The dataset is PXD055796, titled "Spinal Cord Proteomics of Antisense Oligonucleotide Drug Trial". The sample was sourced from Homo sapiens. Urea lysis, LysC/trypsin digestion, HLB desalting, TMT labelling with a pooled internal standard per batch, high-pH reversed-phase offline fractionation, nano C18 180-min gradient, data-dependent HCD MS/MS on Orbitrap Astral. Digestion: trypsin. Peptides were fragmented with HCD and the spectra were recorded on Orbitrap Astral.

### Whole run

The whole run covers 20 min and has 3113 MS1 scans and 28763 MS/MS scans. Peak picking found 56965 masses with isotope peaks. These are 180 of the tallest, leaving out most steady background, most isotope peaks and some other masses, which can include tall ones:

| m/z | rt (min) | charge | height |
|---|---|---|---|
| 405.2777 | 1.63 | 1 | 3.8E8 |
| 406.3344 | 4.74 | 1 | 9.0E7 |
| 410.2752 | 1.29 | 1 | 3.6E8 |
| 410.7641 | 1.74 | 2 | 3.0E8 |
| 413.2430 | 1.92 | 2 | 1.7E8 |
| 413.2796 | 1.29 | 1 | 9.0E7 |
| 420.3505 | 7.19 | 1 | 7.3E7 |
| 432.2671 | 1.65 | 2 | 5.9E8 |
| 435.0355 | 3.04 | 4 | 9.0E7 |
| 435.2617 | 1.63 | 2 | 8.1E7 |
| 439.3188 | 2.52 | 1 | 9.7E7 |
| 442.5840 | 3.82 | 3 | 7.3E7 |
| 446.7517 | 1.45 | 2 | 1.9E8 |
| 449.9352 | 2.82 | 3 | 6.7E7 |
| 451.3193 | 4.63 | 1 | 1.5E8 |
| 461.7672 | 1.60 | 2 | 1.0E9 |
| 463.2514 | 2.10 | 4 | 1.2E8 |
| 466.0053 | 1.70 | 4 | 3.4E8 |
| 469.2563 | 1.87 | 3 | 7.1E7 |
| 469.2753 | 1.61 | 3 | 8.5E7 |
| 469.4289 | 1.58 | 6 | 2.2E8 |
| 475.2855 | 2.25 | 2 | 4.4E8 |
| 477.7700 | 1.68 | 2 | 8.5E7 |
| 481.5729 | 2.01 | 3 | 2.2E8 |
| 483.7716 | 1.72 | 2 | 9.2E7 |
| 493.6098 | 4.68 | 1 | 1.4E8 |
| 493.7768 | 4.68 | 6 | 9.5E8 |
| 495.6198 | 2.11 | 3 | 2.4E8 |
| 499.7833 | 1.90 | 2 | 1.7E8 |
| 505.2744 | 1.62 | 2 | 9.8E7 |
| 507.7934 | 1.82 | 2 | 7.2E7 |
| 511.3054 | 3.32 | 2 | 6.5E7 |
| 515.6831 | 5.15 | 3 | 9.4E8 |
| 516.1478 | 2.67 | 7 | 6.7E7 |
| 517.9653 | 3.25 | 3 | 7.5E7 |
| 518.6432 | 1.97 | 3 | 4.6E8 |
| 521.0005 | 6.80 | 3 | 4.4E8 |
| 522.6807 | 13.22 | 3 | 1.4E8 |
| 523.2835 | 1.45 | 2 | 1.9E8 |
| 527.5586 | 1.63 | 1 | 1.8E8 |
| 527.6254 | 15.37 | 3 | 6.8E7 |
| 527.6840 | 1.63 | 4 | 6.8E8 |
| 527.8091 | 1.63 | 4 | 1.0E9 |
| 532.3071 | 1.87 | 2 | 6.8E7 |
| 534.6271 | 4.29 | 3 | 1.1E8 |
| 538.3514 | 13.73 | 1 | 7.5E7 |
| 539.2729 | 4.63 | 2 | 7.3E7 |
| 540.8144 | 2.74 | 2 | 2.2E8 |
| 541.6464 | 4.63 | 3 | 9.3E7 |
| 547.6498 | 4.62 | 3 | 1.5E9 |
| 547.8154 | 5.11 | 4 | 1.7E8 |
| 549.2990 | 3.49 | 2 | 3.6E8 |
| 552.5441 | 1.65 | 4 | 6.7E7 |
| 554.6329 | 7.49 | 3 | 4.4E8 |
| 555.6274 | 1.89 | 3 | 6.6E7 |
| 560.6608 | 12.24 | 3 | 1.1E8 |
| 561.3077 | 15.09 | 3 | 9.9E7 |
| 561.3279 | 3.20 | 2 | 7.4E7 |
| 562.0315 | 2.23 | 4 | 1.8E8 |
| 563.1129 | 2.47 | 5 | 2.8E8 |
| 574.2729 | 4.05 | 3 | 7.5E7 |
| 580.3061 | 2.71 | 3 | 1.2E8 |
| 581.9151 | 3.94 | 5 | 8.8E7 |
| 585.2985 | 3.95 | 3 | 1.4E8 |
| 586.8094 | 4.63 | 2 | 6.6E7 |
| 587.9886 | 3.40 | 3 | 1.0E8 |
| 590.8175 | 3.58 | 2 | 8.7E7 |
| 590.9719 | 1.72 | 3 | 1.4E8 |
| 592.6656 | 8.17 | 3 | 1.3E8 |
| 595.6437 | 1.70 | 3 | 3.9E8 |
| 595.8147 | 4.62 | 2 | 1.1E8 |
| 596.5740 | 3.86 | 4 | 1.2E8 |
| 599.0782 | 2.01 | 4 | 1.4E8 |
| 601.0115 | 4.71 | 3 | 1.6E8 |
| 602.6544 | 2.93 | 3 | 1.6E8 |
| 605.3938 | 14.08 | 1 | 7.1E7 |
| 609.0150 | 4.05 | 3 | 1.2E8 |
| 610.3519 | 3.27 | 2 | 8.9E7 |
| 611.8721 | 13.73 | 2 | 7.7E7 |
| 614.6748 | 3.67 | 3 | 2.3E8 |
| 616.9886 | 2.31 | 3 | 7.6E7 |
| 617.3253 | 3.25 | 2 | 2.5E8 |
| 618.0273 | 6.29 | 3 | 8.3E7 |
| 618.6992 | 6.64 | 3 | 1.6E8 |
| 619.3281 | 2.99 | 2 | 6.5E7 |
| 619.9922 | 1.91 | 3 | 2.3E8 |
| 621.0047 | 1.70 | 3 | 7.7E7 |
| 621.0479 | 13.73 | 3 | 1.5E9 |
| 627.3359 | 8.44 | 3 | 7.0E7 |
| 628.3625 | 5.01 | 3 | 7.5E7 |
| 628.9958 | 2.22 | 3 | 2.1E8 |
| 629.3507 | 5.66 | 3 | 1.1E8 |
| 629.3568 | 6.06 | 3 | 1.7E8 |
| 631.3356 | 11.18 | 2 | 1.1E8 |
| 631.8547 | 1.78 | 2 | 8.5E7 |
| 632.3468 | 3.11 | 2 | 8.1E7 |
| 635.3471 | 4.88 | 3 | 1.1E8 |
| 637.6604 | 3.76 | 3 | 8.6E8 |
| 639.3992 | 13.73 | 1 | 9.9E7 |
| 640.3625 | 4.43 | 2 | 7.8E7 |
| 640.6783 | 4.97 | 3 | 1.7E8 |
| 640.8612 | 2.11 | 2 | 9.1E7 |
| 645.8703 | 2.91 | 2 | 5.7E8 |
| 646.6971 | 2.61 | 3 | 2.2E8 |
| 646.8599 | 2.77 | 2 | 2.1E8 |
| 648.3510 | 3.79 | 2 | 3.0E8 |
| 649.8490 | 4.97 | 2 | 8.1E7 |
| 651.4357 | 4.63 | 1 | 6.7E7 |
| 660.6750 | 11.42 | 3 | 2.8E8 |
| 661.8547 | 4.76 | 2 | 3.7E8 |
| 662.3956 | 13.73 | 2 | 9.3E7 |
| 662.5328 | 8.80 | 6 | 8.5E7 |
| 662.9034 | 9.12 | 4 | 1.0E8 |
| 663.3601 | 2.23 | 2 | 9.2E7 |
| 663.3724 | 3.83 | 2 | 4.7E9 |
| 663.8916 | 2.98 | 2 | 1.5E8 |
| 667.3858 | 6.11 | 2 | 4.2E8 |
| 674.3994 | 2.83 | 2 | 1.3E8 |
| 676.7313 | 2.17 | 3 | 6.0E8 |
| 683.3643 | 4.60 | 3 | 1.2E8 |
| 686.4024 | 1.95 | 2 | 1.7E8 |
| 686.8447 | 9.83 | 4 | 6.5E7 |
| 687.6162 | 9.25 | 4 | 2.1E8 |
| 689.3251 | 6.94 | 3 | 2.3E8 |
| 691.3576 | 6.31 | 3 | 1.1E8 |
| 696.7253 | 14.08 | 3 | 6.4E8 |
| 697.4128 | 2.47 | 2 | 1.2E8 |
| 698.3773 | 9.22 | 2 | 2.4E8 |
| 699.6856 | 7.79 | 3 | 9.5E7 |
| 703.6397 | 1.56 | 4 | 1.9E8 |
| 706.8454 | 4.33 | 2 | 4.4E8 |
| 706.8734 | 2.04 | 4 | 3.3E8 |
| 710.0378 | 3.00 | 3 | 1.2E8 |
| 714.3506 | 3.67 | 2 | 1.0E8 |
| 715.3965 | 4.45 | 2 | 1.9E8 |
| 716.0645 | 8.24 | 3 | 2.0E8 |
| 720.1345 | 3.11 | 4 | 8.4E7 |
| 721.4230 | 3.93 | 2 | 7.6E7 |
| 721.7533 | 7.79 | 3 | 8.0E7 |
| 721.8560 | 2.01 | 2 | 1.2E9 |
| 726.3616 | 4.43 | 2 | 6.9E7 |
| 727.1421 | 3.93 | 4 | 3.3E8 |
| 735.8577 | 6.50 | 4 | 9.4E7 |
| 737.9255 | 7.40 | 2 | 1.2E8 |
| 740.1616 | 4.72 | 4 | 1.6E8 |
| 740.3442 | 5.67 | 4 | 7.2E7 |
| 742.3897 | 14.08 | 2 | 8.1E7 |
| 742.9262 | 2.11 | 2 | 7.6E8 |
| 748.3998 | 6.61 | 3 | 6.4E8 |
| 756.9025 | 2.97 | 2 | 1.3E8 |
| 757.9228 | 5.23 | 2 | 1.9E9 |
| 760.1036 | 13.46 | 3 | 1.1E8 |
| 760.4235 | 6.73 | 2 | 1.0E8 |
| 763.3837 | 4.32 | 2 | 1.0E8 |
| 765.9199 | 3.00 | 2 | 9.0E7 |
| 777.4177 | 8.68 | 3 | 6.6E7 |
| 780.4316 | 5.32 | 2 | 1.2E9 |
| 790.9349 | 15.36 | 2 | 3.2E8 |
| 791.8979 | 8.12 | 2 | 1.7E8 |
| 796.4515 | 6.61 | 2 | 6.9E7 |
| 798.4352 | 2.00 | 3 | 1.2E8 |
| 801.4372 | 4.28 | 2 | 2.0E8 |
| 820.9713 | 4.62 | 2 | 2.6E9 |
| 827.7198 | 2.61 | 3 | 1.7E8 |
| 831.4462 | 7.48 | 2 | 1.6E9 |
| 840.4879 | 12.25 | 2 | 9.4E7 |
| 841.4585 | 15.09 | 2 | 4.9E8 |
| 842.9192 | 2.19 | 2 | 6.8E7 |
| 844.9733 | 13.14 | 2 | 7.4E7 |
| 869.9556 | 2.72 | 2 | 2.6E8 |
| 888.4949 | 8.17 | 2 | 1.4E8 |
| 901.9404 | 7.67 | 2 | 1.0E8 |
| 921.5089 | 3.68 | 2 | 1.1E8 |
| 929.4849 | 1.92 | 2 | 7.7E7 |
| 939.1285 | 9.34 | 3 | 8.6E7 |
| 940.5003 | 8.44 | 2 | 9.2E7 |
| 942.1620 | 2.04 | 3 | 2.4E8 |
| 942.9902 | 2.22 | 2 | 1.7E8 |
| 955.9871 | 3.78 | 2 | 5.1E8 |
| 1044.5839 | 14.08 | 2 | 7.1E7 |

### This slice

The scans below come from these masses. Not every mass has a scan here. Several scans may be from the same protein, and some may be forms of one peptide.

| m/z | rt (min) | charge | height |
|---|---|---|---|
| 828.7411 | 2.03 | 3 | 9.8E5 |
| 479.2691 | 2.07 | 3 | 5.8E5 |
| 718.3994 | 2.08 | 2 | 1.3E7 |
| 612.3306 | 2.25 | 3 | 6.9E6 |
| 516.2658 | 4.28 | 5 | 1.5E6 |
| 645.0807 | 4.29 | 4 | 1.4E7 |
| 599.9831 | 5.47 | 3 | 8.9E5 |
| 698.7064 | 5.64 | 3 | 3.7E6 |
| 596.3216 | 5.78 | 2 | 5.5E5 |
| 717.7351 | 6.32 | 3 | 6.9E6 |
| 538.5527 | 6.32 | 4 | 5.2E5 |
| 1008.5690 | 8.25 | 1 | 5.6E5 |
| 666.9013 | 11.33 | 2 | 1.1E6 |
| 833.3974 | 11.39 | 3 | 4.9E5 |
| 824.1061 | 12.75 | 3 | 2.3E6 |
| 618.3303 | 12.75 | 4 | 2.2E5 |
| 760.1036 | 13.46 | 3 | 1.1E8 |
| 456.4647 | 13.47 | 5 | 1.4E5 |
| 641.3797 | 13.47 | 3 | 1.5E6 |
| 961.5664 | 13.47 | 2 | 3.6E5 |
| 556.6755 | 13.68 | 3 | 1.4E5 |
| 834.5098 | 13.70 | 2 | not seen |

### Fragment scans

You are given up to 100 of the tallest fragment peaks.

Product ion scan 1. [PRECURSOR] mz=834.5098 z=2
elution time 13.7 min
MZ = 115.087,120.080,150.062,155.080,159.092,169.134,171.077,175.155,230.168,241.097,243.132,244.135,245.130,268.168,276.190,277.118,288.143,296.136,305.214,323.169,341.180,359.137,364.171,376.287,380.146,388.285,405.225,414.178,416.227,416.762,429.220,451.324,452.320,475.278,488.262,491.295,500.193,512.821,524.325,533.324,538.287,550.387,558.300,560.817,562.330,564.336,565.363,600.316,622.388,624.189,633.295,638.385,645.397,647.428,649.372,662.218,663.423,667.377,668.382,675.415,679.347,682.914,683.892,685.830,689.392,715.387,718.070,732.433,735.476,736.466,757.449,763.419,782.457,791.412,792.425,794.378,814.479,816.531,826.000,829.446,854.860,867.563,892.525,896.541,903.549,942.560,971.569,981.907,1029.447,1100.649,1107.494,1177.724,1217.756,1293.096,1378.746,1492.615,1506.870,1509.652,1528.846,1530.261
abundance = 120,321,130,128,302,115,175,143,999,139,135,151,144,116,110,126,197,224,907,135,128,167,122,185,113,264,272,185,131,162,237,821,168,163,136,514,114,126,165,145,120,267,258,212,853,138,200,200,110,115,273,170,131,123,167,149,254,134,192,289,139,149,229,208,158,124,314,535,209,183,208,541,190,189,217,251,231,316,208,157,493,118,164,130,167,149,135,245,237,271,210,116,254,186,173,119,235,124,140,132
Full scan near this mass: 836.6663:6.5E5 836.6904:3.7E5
Top candidate: (tmtpro)-WALGISWVK(tmtpro)
Estimated confidence: 0.99
Peak assignments:
159.092,immonium W
305.214,tag ion
451.324,y1+
491.295,b1+
550.387,y2+
562.330,b2+
675.415,b3+
732.433,b4+
736.466,y3+
826.000,prec-NH3++
1177.724,y8+

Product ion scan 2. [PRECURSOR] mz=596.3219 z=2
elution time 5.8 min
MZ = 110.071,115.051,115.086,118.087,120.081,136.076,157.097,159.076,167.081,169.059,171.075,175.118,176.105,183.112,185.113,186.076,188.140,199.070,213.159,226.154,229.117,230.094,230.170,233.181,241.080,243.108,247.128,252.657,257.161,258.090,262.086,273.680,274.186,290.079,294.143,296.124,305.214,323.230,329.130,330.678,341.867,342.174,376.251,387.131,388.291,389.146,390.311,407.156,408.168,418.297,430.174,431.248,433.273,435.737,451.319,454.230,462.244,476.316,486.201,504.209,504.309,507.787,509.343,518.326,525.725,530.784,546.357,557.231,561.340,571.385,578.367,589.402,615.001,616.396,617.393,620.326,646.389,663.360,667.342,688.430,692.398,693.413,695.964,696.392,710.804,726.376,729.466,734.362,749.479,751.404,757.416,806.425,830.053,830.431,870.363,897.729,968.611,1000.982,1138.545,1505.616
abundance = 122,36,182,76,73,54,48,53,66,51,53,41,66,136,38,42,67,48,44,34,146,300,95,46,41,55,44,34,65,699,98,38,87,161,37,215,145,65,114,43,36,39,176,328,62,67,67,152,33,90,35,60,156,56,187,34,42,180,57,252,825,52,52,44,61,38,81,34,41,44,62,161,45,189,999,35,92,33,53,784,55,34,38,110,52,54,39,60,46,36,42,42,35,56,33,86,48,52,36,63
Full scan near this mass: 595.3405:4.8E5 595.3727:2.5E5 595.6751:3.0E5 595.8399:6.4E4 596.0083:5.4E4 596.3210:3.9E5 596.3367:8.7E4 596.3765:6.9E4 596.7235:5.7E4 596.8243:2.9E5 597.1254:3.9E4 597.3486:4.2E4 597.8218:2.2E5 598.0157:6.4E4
Top candidate: (tmtpro)-AGAIAPC(cam)EV
Estimated confidence: 0.99
Peak assignments:
118.087,y1+
229.117,y2-H2O+
247.128,y2+
305.214,tag ion
329.130,int. APC(cam)
376.251,b1+
387.131,int. PC(cam)E
389.146,y3-H2O+
407.156,y3+
433.273,b2+
476.316,a3+
486.201,y4-H2O+
504.209,y4+
504.309,b3+
589.402,a4+
617.393,b4+
688.430,b5+

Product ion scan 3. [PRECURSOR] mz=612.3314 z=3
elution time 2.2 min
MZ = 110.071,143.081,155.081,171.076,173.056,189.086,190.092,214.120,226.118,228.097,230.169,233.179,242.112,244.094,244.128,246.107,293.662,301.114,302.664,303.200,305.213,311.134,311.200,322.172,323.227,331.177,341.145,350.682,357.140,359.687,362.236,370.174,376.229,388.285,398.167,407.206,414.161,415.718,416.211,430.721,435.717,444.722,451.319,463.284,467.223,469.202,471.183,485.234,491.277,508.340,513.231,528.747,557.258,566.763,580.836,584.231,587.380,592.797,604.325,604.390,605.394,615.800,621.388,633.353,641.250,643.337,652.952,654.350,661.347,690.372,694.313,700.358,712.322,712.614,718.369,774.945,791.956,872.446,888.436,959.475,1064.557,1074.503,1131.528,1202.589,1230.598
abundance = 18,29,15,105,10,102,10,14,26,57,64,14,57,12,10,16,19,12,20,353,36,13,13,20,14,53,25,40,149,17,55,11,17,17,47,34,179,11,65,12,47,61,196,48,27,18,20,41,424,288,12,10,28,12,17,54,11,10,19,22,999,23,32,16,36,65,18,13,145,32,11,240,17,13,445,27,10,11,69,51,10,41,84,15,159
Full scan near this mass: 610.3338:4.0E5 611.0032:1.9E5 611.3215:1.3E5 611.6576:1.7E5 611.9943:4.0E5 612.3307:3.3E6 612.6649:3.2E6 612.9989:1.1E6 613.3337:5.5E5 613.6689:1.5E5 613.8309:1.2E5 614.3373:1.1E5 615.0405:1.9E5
Top candidate: (tmtpro)-GEP(ox)GGP(ox)GADGVPGK(tmtpro)
Estimated confidence: 0.75
Peak assignments:
143.081,int. P(ox)G-CO
155.081,int. PG
171.076,int. P(ox)G
173.056,int. DG
228.097,int. P(ox)GG
242.112,int. P(ox)GA
244.094,int. GAD
301.114,int. GADG
303.200,y3++
305.213,tag ion
341.145,int. P(ox)GGP(ox)
357.140,int. EP(ox)GG
362.236,b1+
398.167,int. P(ox)GGP(ox)G
414.161,int. P(ox)GADG
451.319,y1+
463.284,a2+
469.202,int. P(ox)GGP(ox)GA
491.277,b2+
508.340,y2+
513.231,int. P(ox)GADGV
587.380,y3-H2O+
604.325,b3+
605.394,y3+
633.353,a4+
643.337,b4-H2O+
661.347,b4+
690.372,a5+
700.358,b5-H2O+
718.369,b5+
888.436,b7+
959.475,b8+
1074.503,b9+
1131.528,b10+
1202.589,a11+
1230.598,b11+

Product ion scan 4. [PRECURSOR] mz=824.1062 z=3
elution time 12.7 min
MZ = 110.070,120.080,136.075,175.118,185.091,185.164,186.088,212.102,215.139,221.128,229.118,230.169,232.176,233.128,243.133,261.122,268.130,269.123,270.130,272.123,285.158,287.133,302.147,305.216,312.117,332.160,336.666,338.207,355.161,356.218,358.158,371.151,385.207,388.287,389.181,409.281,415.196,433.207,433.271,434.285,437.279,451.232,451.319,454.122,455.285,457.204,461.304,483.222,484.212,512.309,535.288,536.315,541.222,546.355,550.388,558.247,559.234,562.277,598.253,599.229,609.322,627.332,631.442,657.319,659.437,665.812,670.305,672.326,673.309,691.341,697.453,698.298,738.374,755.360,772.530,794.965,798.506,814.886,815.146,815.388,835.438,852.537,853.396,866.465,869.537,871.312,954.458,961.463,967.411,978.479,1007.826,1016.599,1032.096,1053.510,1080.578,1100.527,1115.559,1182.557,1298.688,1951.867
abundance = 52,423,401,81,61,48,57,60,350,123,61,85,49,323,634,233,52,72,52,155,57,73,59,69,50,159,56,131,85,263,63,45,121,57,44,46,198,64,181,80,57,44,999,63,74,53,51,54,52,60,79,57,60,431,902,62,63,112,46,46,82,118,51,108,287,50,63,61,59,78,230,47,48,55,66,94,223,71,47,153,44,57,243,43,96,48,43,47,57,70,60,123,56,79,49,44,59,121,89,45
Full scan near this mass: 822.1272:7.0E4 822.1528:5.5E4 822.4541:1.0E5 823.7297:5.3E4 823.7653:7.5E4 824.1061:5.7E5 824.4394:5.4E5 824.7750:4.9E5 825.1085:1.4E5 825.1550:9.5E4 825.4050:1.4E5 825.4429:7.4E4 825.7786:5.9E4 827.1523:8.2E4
Top candidate: EILVGDVGQTVDDPYATFVK(tmtpro)
Estimated confidence: 0.99
Peak assignments:
120.080,immonium F
136.075,immonium Y
186.088,int. GQ
215.139,a2+
233.128,int. PY-CO
243.133,b2+
261.122,int. PY
269.123,int. GQT-H2O
272.123,int. VGD
285.158,int. VGQ
287.133,int. GQT
305.216,tag ion
332.160,int. PYA
338.207,b3-H2O+
356.218,b3+
385.207,int. LVGD
433.207,int. PYAT
437.279,b4-H2O+
451.319,y1+
455.285,b4+
483.222,int. YATF
512.309,b5+
550.388,y2+
609.322,b6-H2O+
627.332,b6+
697.453,y3+
798.506,y4+
835.438,y12-H2O++
869.537,y5+

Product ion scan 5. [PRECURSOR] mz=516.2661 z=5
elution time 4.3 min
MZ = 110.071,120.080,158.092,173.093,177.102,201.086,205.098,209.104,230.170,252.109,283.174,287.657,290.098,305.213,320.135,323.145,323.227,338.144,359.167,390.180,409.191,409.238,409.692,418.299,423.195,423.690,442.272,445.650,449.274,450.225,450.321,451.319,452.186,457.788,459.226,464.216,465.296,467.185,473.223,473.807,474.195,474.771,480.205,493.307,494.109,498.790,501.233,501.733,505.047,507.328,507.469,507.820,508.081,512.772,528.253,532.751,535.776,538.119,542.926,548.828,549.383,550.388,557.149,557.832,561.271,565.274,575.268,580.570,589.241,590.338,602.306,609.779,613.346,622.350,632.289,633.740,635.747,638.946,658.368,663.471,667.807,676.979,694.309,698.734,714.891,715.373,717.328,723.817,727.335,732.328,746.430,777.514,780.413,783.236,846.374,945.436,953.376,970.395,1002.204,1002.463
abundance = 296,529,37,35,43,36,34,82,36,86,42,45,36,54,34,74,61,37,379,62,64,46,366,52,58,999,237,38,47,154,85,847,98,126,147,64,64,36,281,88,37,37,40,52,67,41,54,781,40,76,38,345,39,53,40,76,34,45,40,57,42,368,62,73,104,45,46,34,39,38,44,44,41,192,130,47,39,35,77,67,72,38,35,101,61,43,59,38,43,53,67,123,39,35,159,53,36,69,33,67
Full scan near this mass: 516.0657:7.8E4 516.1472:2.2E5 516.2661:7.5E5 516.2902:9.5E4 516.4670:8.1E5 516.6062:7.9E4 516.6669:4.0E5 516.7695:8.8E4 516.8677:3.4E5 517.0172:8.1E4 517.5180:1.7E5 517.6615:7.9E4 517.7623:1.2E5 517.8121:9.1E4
Top candidate: (tmtpro)-HC(cam)DEVGFNAEEAHNIVK(tmtpro)
Estimated confidence: 0.99
Peak assignments:
110.071,immonium H
120.080,immonium F
173.093,int. AE-CO
177.102,int. GF-CO
201.086,int. AE
205.098,int. GF
209.104,int. AH
252.109,int. HN
305.213,tag ion
320.135,int. EAH-H2O
323.145,int. AHN
338.144,int. EAH
359.167,b3++
423.690,b4++
442.272,b1+
449.274,y5-NH3++
451.319,y1+
452.186,int. EAHN
457.788,y5++
464.216,b5-H2O++
467.185,int. EEAH
473.223,b5++
493.307,y6++
501.733,b6++
548.828,y7-H2O++
550.388,y2+
557.832,y7++
575.268,b7++
602.306,b2+
613.346,y8-H2O++
622.350,y8++
632.289,b8++
638.946,b14+++
663.471,y3+
667.807,b9++
714.891,y10++
717.328,b3+
723.817,b10-NH3++
732.328,b10++
777.514,y4+
846.374,b4+
945.436,b5+
1002.463,b6+

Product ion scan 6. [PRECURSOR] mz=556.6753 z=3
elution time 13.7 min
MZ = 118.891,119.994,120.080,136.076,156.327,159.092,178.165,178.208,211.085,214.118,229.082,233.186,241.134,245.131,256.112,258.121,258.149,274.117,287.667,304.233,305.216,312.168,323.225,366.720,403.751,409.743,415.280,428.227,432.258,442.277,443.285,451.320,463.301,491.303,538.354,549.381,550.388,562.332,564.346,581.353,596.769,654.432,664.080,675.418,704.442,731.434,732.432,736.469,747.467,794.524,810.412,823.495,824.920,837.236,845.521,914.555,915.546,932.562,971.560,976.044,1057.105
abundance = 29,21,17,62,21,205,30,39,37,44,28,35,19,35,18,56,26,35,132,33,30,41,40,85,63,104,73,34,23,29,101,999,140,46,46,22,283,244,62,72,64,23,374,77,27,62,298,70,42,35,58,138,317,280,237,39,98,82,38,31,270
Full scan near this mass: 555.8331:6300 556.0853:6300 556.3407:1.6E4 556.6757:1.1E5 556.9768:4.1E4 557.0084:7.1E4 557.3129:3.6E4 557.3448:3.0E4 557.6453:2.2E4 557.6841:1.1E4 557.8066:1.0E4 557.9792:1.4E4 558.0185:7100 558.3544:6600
The same neutral mass as scan 1, in a different charge state and at about the same time. Shared peaks include scan 1's b1+, b2+, b3+, b4+, y1+, y2+ and y3+.
Top candidate: (tmtpro)-WALGISWVK(tmtpro)
Estimated confidence: 0.99
Peak assignments:
159.092,immonium W
274.117,int. SW
305.216,tag ion
451.320,y1+
463.301,a1+
491.303,b1+
550.388,y2+
562.332,b2+
675.418,b3+
704.442,a4+
732.432,b4+
736.469,y3+
823.495,y4+
845.521,b5+
914.555,b6-H2O+
932.562,b6+

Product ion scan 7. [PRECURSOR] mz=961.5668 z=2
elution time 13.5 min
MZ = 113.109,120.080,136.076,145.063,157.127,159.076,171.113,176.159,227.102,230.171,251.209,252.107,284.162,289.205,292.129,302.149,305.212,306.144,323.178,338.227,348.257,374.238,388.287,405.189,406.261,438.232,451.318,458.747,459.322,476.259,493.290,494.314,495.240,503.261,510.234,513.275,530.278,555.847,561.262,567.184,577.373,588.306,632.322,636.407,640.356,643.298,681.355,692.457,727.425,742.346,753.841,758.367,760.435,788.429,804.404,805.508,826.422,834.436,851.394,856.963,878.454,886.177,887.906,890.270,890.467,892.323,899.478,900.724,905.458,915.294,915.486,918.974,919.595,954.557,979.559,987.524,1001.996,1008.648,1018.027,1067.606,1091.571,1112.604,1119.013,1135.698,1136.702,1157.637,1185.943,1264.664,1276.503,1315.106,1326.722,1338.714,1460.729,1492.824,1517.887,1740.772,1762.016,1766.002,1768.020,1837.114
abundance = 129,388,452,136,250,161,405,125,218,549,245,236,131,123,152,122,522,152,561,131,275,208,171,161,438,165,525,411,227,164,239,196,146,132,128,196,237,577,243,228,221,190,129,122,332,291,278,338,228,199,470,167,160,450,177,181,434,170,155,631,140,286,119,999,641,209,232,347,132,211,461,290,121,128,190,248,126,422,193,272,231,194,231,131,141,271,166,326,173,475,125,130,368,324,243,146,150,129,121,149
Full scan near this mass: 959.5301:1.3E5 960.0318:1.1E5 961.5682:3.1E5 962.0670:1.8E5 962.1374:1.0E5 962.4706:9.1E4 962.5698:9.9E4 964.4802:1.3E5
Top candidate: (tmtpro)-TSFFQALGITTK(tmtpro)
Estimated confidence: 0.90
Peak assignments:
120.080,immonium F
305.212,tag ion
406.261,b1+
451.318,y1+
493.290,b2+
640.356,b3+
805.508,y5-H2O+
915.486,b5+
1135.698,y8+
1136.702,y8+ isotope

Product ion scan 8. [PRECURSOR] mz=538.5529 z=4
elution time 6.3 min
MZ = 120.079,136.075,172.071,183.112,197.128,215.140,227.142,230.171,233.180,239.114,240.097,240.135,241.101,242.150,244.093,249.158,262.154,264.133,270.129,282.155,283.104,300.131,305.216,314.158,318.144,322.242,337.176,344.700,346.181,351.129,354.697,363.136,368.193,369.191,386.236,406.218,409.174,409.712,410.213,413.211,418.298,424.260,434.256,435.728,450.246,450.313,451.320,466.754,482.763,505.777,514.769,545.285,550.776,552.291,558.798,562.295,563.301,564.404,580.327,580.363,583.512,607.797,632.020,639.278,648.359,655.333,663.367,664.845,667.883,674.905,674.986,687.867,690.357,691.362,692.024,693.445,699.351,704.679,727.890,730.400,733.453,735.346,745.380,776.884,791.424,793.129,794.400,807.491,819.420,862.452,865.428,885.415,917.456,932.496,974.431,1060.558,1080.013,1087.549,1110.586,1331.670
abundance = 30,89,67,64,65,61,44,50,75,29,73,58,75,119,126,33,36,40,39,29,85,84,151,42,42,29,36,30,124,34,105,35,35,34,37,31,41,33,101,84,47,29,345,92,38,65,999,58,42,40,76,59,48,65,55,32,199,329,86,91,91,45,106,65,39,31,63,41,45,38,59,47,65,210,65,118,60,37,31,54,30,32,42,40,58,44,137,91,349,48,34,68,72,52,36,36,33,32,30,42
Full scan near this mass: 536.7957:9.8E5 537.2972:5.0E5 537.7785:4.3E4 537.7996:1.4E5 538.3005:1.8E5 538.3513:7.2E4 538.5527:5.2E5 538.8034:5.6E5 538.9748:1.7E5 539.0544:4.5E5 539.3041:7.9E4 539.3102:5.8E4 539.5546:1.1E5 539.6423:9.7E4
Top candidate: (tmtpro)-EEQQLQGNINELK(tmtpro)
Estimated confidence: 0.99
Peak assignments:
300.131,int. QGN
305.216,tag ion
413.211,int. LQGN
434.256,b1+
451.320,y1+
545.285,b2-H2O+
563.301,b2+
564.404,y2+
663.367,a3+
691.362,b3+
693.445,y3+
791.424,a4+
807.491,y4+
819.420,b4+
932.496,b5+
1060.558,b6+

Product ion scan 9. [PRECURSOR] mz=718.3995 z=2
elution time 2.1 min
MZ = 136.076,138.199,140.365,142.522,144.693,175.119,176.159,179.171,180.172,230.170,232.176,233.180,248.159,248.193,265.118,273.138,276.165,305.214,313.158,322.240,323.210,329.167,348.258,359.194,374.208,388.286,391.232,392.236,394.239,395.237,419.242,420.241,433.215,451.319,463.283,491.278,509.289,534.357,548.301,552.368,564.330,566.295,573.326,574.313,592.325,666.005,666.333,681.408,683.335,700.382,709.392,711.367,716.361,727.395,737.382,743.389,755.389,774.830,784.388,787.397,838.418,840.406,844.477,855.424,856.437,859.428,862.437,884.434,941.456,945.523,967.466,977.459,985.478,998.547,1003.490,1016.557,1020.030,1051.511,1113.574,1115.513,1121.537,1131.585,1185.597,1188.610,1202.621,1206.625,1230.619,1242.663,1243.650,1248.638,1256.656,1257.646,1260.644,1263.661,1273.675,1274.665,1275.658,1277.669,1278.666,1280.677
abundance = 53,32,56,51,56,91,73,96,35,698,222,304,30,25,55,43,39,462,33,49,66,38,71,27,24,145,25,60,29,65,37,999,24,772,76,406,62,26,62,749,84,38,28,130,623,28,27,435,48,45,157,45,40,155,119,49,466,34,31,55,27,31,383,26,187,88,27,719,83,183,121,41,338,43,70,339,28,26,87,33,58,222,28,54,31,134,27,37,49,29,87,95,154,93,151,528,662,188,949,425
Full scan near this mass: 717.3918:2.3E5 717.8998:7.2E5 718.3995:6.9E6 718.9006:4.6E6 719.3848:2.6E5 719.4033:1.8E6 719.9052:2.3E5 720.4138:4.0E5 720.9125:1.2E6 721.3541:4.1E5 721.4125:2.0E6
Top candidate: (tmtpro)-DATYETK(tmtpro)
Estimated confidence: 0.99
Peak assignments:
136.076,immonium Y
265.118,int. TY
305.214,tag ion
420.241,b1+
451.319,y1+
463.283,a2+
491.278,b2+
534.357,y2-H2O+
552.368,y2+
564.330,a3+
574.313,b3-H2O+
592.325,b3+
681.408,y3+
709.392,prec-H2O++
727.395,a4+
737.382,b4-H2O+
755.389,b4+
844.477,y4+
856.437,a5+
884.434,b5+
945.523,y5+
967.466,b6-H2O+
985.478,b6+
998.547,y6-H2O+
1016.557,y6+

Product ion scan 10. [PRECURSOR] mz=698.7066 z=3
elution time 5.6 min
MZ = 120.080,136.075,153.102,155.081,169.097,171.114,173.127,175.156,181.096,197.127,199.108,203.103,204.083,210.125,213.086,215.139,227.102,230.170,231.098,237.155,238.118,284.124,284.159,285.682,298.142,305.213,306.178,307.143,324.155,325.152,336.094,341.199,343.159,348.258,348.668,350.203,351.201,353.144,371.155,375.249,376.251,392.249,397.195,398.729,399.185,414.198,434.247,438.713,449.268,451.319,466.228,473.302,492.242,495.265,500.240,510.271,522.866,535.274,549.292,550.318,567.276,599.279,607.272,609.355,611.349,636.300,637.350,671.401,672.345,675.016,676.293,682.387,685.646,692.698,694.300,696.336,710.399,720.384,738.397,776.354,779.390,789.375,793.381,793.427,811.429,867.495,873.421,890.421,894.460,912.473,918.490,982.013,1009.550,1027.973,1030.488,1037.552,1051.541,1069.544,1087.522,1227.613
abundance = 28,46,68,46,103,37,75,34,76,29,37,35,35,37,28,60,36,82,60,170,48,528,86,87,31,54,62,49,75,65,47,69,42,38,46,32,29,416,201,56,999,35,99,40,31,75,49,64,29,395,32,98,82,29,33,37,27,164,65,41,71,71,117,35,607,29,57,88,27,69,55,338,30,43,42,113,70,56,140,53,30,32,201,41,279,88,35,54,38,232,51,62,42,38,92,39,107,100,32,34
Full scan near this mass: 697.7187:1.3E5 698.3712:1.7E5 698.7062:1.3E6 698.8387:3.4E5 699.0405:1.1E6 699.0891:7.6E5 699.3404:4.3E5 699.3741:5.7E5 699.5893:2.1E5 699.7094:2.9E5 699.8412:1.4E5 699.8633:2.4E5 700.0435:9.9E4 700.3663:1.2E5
Top candidate: (tmtpro)-APPEPADSLTEAC(cam)K(tmtpro)
Estimated confidence: 0.99
Peak assignments:
284.124,int. PAD
298.142,int. EPA
305.213,tag ion
306.178,y2++
324.155,int. PPE
348.258,a1+
371.155,int. PADS
376.251,b1+
451.319,y1+
473.302,b2+
492.242,int. PPEPA
607.272,int. PPEPAD
611.349,y2+
682.387,y3+
692.698,prec-H2O+++
793.427,y4-H2O+
811.429,y4+
867.495,b6+
894.460,y5-H2O+
912.473,y5+
1051.541,b8-H2O+
1069.544,b8+
1227.613,y8+

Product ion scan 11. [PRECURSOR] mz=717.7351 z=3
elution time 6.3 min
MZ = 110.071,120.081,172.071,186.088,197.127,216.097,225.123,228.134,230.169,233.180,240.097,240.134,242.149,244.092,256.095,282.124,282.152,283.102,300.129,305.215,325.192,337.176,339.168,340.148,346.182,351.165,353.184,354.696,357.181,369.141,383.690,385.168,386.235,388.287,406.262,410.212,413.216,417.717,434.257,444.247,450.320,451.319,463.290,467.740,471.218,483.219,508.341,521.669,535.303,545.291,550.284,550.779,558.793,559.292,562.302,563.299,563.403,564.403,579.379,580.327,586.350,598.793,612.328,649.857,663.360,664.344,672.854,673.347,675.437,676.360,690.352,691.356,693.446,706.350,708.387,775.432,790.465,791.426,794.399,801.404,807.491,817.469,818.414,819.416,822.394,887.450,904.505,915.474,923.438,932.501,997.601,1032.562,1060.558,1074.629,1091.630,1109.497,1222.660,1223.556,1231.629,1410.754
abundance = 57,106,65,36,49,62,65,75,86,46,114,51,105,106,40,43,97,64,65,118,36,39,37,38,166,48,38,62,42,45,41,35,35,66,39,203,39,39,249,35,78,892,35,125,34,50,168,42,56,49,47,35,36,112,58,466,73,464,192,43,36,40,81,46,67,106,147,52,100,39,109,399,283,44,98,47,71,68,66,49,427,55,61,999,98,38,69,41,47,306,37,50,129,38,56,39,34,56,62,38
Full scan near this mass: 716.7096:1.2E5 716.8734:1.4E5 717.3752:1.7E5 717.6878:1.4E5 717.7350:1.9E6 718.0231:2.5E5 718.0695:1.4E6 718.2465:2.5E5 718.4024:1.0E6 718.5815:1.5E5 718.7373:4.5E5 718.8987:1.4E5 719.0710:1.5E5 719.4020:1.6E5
Same neutral mass as scan 8, at another charge and at about the same time. The peaks in common include scan 8's b3+, b4+, b5+, b6+, y1+, y2+, y3+ and y4+.
Top candidate: (tmtpro)-EEQQLQGNINELK(tmtpro)
Estimated confidence: 0.99
Peak assignments:
172.071,int. GN
186.088,int. QG
216.097,int. NE-CO
228.134,int. NI
242.149,int. QL
244.092,int. NE
300.129,int. QGN
305.215,tag ion
406.262,a1+
413.216,int. LQGN
434.257,b1+
451.319,y1+
471.218,int. NINE
535.303,a2+
545.291,b2-H2O+
563.299,b2+
564.403,y2+
663.360,a3+
673.347,b3-H2O+
675.437,y3-H2O+
691.356,b3+
693.446,y3+
790.465,y4-NH3+
791.426,a4+
801.404,b4-H2O+
807.491,y4+
819.416,b4+
904.505,a5+
915.474,b5-NH3+
932.501,b5+
1032.562,a6+
1060.558,b6+
1091.630,y7+
1231.629,b8+

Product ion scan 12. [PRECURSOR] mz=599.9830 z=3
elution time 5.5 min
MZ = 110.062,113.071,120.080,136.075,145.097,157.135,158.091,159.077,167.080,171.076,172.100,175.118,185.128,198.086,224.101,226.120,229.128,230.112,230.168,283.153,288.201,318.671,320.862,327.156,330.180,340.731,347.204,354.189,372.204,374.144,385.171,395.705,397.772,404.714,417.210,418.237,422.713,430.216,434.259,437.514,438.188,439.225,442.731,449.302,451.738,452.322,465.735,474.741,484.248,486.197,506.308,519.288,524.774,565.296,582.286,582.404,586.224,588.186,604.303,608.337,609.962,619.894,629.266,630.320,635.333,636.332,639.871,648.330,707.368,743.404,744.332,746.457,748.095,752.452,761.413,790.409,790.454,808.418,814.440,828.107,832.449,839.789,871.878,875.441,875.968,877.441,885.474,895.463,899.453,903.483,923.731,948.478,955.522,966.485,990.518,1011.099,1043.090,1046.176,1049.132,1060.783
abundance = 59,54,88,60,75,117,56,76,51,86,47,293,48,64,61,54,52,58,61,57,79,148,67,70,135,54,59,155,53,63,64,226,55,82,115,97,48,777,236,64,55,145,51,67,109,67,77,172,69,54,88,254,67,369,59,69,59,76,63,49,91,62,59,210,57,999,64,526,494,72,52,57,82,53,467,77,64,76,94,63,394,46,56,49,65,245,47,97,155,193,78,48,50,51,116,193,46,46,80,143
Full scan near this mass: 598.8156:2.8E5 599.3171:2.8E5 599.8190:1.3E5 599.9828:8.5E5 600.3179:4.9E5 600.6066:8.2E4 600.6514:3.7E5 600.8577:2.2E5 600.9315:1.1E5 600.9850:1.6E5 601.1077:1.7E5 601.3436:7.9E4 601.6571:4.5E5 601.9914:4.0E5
Top candidate: (tmtpro)-EMAATSAAIETATAR
Estimated confidence: 0.99
Peak assignments:
157.135,int. AI-CO
158.091,y1-NH3+
159.077,int. SA
175.118,y1+
185.128,int. AI
229.128,y2-NH3+
230.112,int. SAA
330.180,y3-NH3+
347.204,y3+
372.204,y7-H2O++
418.237,y4+
434.259,b1+
519.288,y5+
565.296,b2+
608.337,a3+
630.320,y6-H2O+
636.332,b3+
648.330,y6+
707.368,b4+
743.404,y7-H2O+
761.413,y7+
790.409,b5-H2O+
808.418,b5+
814.440,y8-H2O+
832.449,y8+
877.441,b6-H2O+
885.474,y9-H2O+
903.483,y9+
948.478,b7-H2O+
966.485,b7+
990.518,y10+

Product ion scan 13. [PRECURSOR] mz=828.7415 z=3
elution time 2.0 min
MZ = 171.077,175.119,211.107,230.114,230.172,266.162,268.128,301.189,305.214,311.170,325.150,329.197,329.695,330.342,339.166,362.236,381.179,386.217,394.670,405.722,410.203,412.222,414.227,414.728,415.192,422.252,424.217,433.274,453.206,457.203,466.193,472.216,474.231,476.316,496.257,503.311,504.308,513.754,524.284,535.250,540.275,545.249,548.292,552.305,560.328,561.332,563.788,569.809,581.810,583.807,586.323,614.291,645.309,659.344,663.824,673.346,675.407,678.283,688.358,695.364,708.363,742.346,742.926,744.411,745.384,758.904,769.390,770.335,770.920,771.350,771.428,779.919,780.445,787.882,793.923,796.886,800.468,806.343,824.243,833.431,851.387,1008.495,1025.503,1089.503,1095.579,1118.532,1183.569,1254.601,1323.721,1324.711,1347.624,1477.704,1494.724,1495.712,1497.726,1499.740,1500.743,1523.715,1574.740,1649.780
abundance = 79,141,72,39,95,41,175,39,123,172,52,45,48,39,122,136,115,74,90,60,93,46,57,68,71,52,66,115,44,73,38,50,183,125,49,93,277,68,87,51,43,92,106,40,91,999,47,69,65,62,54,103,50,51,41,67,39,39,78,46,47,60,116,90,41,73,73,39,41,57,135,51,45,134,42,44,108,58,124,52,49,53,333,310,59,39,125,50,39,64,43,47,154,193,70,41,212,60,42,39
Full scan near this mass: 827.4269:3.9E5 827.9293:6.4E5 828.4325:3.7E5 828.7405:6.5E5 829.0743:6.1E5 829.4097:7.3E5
Top candidate: (tmtpro)-GAAGPP(ox)GPP(ox)GAAGTP(ox)GLQGM(ox)P(ox)GER
Estimated confidence: 0.35
Peak assignments:
175.119,y1+
230.114,int. AGT
268.128,int. GPP(ox)
305.214,tag ion
325.150,int. GPP(ox)G
339.166,int. AGPP(ox)
362.236,b1+
381.179,int. P(ox)GPP(ox)
394.670,y7-H2O++
410.203,int. PP(ox)GAA
412.222,int. P(ox)GLQ
433.274,b2+
457.203,y4-NH3+
474.231,y4+
476.316,a3+
504.308,b3+
535.250,int. PP(ox)GPP(ox)G
545.249,y10++
561.332,b4+
614.291,y6-CH4SO+
678.283,y6+
742.346,y7-CH4SO+
771.350,y16-H2O++
771.428,b6+
806.343,y7+
1025.503,y10-CH4SO+
1089.503,y10+
1095.579,b10+
1183.569,y12-CH4SO+
1254.601,y13-CH4SO+
1495.712,y16-CH4SO+
1649.780,y18-CH4SO+

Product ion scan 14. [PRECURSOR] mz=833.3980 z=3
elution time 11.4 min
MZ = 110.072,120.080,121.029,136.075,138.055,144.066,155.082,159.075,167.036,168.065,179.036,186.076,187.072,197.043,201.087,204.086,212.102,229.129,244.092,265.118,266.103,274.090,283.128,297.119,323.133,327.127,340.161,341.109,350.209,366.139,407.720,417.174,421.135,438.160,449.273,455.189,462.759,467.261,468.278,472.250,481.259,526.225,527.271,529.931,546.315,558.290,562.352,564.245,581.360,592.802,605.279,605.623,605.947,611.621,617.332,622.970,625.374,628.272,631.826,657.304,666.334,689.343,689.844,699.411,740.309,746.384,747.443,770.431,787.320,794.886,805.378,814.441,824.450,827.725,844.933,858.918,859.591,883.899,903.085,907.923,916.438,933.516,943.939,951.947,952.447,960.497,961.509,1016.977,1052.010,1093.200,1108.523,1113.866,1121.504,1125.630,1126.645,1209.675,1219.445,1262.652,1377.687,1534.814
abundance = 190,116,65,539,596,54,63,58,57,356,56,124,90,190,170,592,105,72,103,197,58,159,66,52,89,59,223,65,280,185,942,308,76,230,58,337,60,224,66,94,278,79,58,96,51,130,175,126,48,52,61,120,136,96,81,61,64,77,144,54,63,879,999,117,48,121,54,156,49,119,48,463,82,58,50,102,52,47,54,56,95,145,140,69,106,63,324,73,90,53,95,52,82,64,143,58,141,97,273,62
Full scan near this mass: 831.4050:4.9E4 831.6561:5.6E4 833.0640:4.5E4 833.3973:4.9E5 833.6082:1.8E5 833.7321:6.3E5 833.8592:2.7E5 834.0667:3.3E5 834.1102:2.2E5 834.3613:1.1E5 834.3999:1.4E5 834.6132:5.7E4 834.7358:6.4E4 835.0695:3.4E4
Top candidate: (tmtpro)-GSIHDFPGFDPNQDAEALYT
Estimated confidence: 0.99
Peak assignments:
110.072,immonium H
120.080,immonium F
136.075,immonium Y
155.082,int. PG
159.075,int. DA-CO
187.072,int. DA
201.087,int. AE
212.102,int. PN
244.092,int. QD
265.118,y2-H2O+
283.128,y2+
340.161,int. PNQ
350.209,b4++
407.720,b5++
417.174,int. DFPG
449.273,b2+
455.189,int. DPNQ
472.250,b6-H2O++
481.259,b6++
526.225,int. PNQDA
558.290,b8++
562.352,b3+
628.272,int. PGFDPN
631.826,b9++
689.343,b10++
689.844,b10++ isotope
699.411,b4+
794.886,b12++
814.441,b5+
827.725,prec-NH3+++
858.918,b13++
907.923,b14-NH3++
916.438,b14++
933.516,a6+
951.947,b15++
952.447,b15++ isotope
961.509,b6+
1052.010,b17++
1108.523,b18++
1121.504,y10+
1262.652,b9+
1377.687,b10+

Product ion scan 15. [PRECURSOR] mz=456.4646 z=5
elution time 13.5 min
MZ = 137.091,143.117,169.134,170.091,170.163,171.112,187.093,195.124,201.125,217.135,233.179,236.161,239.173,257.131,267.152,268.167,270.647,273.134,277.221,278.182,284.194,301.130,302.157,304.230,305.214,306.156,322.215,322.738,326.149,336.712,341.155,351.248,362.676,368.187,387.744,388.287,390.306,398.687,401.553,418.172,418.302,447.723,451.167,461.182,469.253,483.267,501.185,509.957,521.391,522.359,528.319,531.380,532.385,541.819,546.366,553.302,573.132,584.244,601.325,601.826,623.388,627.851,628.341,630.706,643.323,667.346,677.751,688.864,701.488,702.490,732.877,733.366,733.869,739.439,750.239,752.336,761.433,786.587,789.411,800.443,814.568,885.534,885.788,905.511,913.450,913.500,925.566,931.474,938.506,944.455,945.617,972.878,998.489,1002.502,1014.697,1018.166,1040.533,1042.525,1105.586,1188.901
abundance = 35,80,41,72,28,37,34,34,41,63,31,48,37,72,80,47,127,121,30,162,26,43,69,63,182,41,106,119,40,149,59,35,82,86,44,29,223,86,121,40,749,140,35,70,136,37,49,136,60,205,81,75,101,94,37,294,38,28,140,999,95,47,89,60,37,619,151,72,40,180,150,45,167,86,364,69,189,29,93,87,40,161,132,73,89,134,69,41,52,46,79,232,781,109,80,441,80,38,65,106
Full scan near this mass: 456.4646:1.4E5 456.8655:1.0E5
Top candidate: (tmtpro)-LILGLMMPPAHYDAK(tmtpro)
Estimated confidence: 0.99
Peak assignments:
284.194,int. ILG
305.214,tag ion
306.156,int. PAH
390.306,a1+
401.553,y8+++
418.302,b1+
469.253,y5++
522.359,y2+
531.380,b2+
553.302,y7++
584.244,int. PAHYD
601.826,y8++
667.346,y9++
701.488,b4+
732.877,y10++
789.411,y11++
800.443,y4+
814.568,b5+
945.617,b6+
1105.586,y7+

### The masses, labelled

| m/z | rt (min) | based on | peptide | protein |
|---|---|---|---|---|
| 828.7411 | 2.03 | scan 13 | (tmtpro)-GAAGPP(ox)GPP(ox)GAAGTP(ox)GLQGM(ox)P(ox)GER (only a guess) | COL3A1, if the peptide is right |
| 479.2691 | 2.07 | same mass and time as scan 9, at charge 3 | (tmtpro)-DATYETK(tmtpro) | CFL1 (or a close relative) |
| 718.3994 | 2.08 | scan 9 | (tmtpro)-DATYETK(tmtpro) | CFL1 (or a close relative) |
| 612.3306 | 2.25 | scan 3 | (tmtpro)-GEP(ox)GGP(ox)GADGVPGK(tmtpro) (uncertain) | COL3A1, if the peptide is right |
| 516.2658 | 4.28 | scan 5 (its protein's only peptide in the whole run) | (tmtpro)-HC(cam)DEVGFNAEEAHNIVK(tmtpro) | DYNLT3 (rests on one peptide) |
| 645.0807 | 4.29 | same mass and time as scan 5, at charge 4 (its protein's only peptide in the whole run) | (tmtpro)-HC(cam)DEVGFNAEEAHNIVK(tmtpro) | DYNLT3 (rests on one peptide) |
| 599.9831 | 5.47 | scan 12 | (tmtpro)-EMAATSAAIETATAR | HIP1 |
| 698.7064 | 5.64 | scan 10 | (tmtpro)-APPEPADSLTEAC(cam)K(tmtpro) | HIP1 |
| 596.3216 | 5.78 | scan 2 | (tmtpro)-AGAIAPC(cam)EV | RPLP0P6 (or a close relative) |
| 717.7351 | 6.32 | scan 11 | (tmtpro)-EEQQLQGNINELK(tmtpro) | EEA1 |
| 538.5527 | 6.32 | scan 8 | (tmtpro)-EEQQLQGNINELK(tmtpro) | EEA1 |
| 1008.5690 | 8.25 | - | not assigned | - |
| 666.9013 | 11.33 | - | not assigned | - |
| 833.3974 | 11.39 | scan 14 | (tmtpro)-GSIHDFPGFDPNQDAEALYT | ANXA6 |
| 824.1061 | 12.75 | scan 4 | EILVGDVGQTVDDPYATFVK(tmtpro) | CFL1 |
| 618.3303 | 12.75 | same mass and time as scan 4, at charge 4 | EILVGDVGQTVDDPYATFVK(tmtpro) | CFL1 |
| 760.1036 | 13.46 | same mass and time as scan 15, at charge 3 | (tmtpro)-LILGLMMPPAHYDAK(tmtpro) | ANXA6 |
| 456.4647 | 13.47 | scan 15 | (tmtpro)-LILGLMMPPAHYDAK(tmtpro) | ANXA6 |
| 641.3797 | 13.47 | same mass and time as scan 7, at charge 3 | (tmtpro)-TSFFQALGITTK(tmtpro) | RPLP0P6 (or a close relative) |
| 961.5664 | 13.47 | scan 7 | (tmtpro)-TSFFQALGITTK(tmtpro) | RPLP0P6 (or a close relative) |
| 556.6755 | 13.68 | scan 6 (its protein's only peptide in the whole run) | (tmtpro)-WALGISWVK(tmtpro) | OPHN1 (rests on one peptide) |
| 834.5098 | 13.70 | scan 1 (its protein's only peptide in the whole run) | (tmtpro)-WALGISWVK(tmtpro) | OPHN1 (rests on one peptide) |

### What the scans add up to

- Scans 2 and 7: 2 peptides of Putative ribosomal protein uL10-like (RPLP0P6, Q8NHW5). These scans cover residues 113-121 and 135-146 of its 317 residues. Each could also come from a close relative.
- Scans 4 and 9: 2 peptides of Cofilin-1 (CFL1, P23528). These scans cover residues 54-73 and 86-92 of its 166 residues. 1 of the peptides could also come from a close relative.
- Scans 10 and 12: 2 peptides of Huntingtin-interacting protein 1 (HIP1, O00291). These scans cover residues 713-726 and 786-800 of its 1037 residues.
- Scans 14 and 15: 2 peptides of Annexin A6 (ANXA6, P08133). These scans cover residues 12-31 and 428-442 of its 673 residues.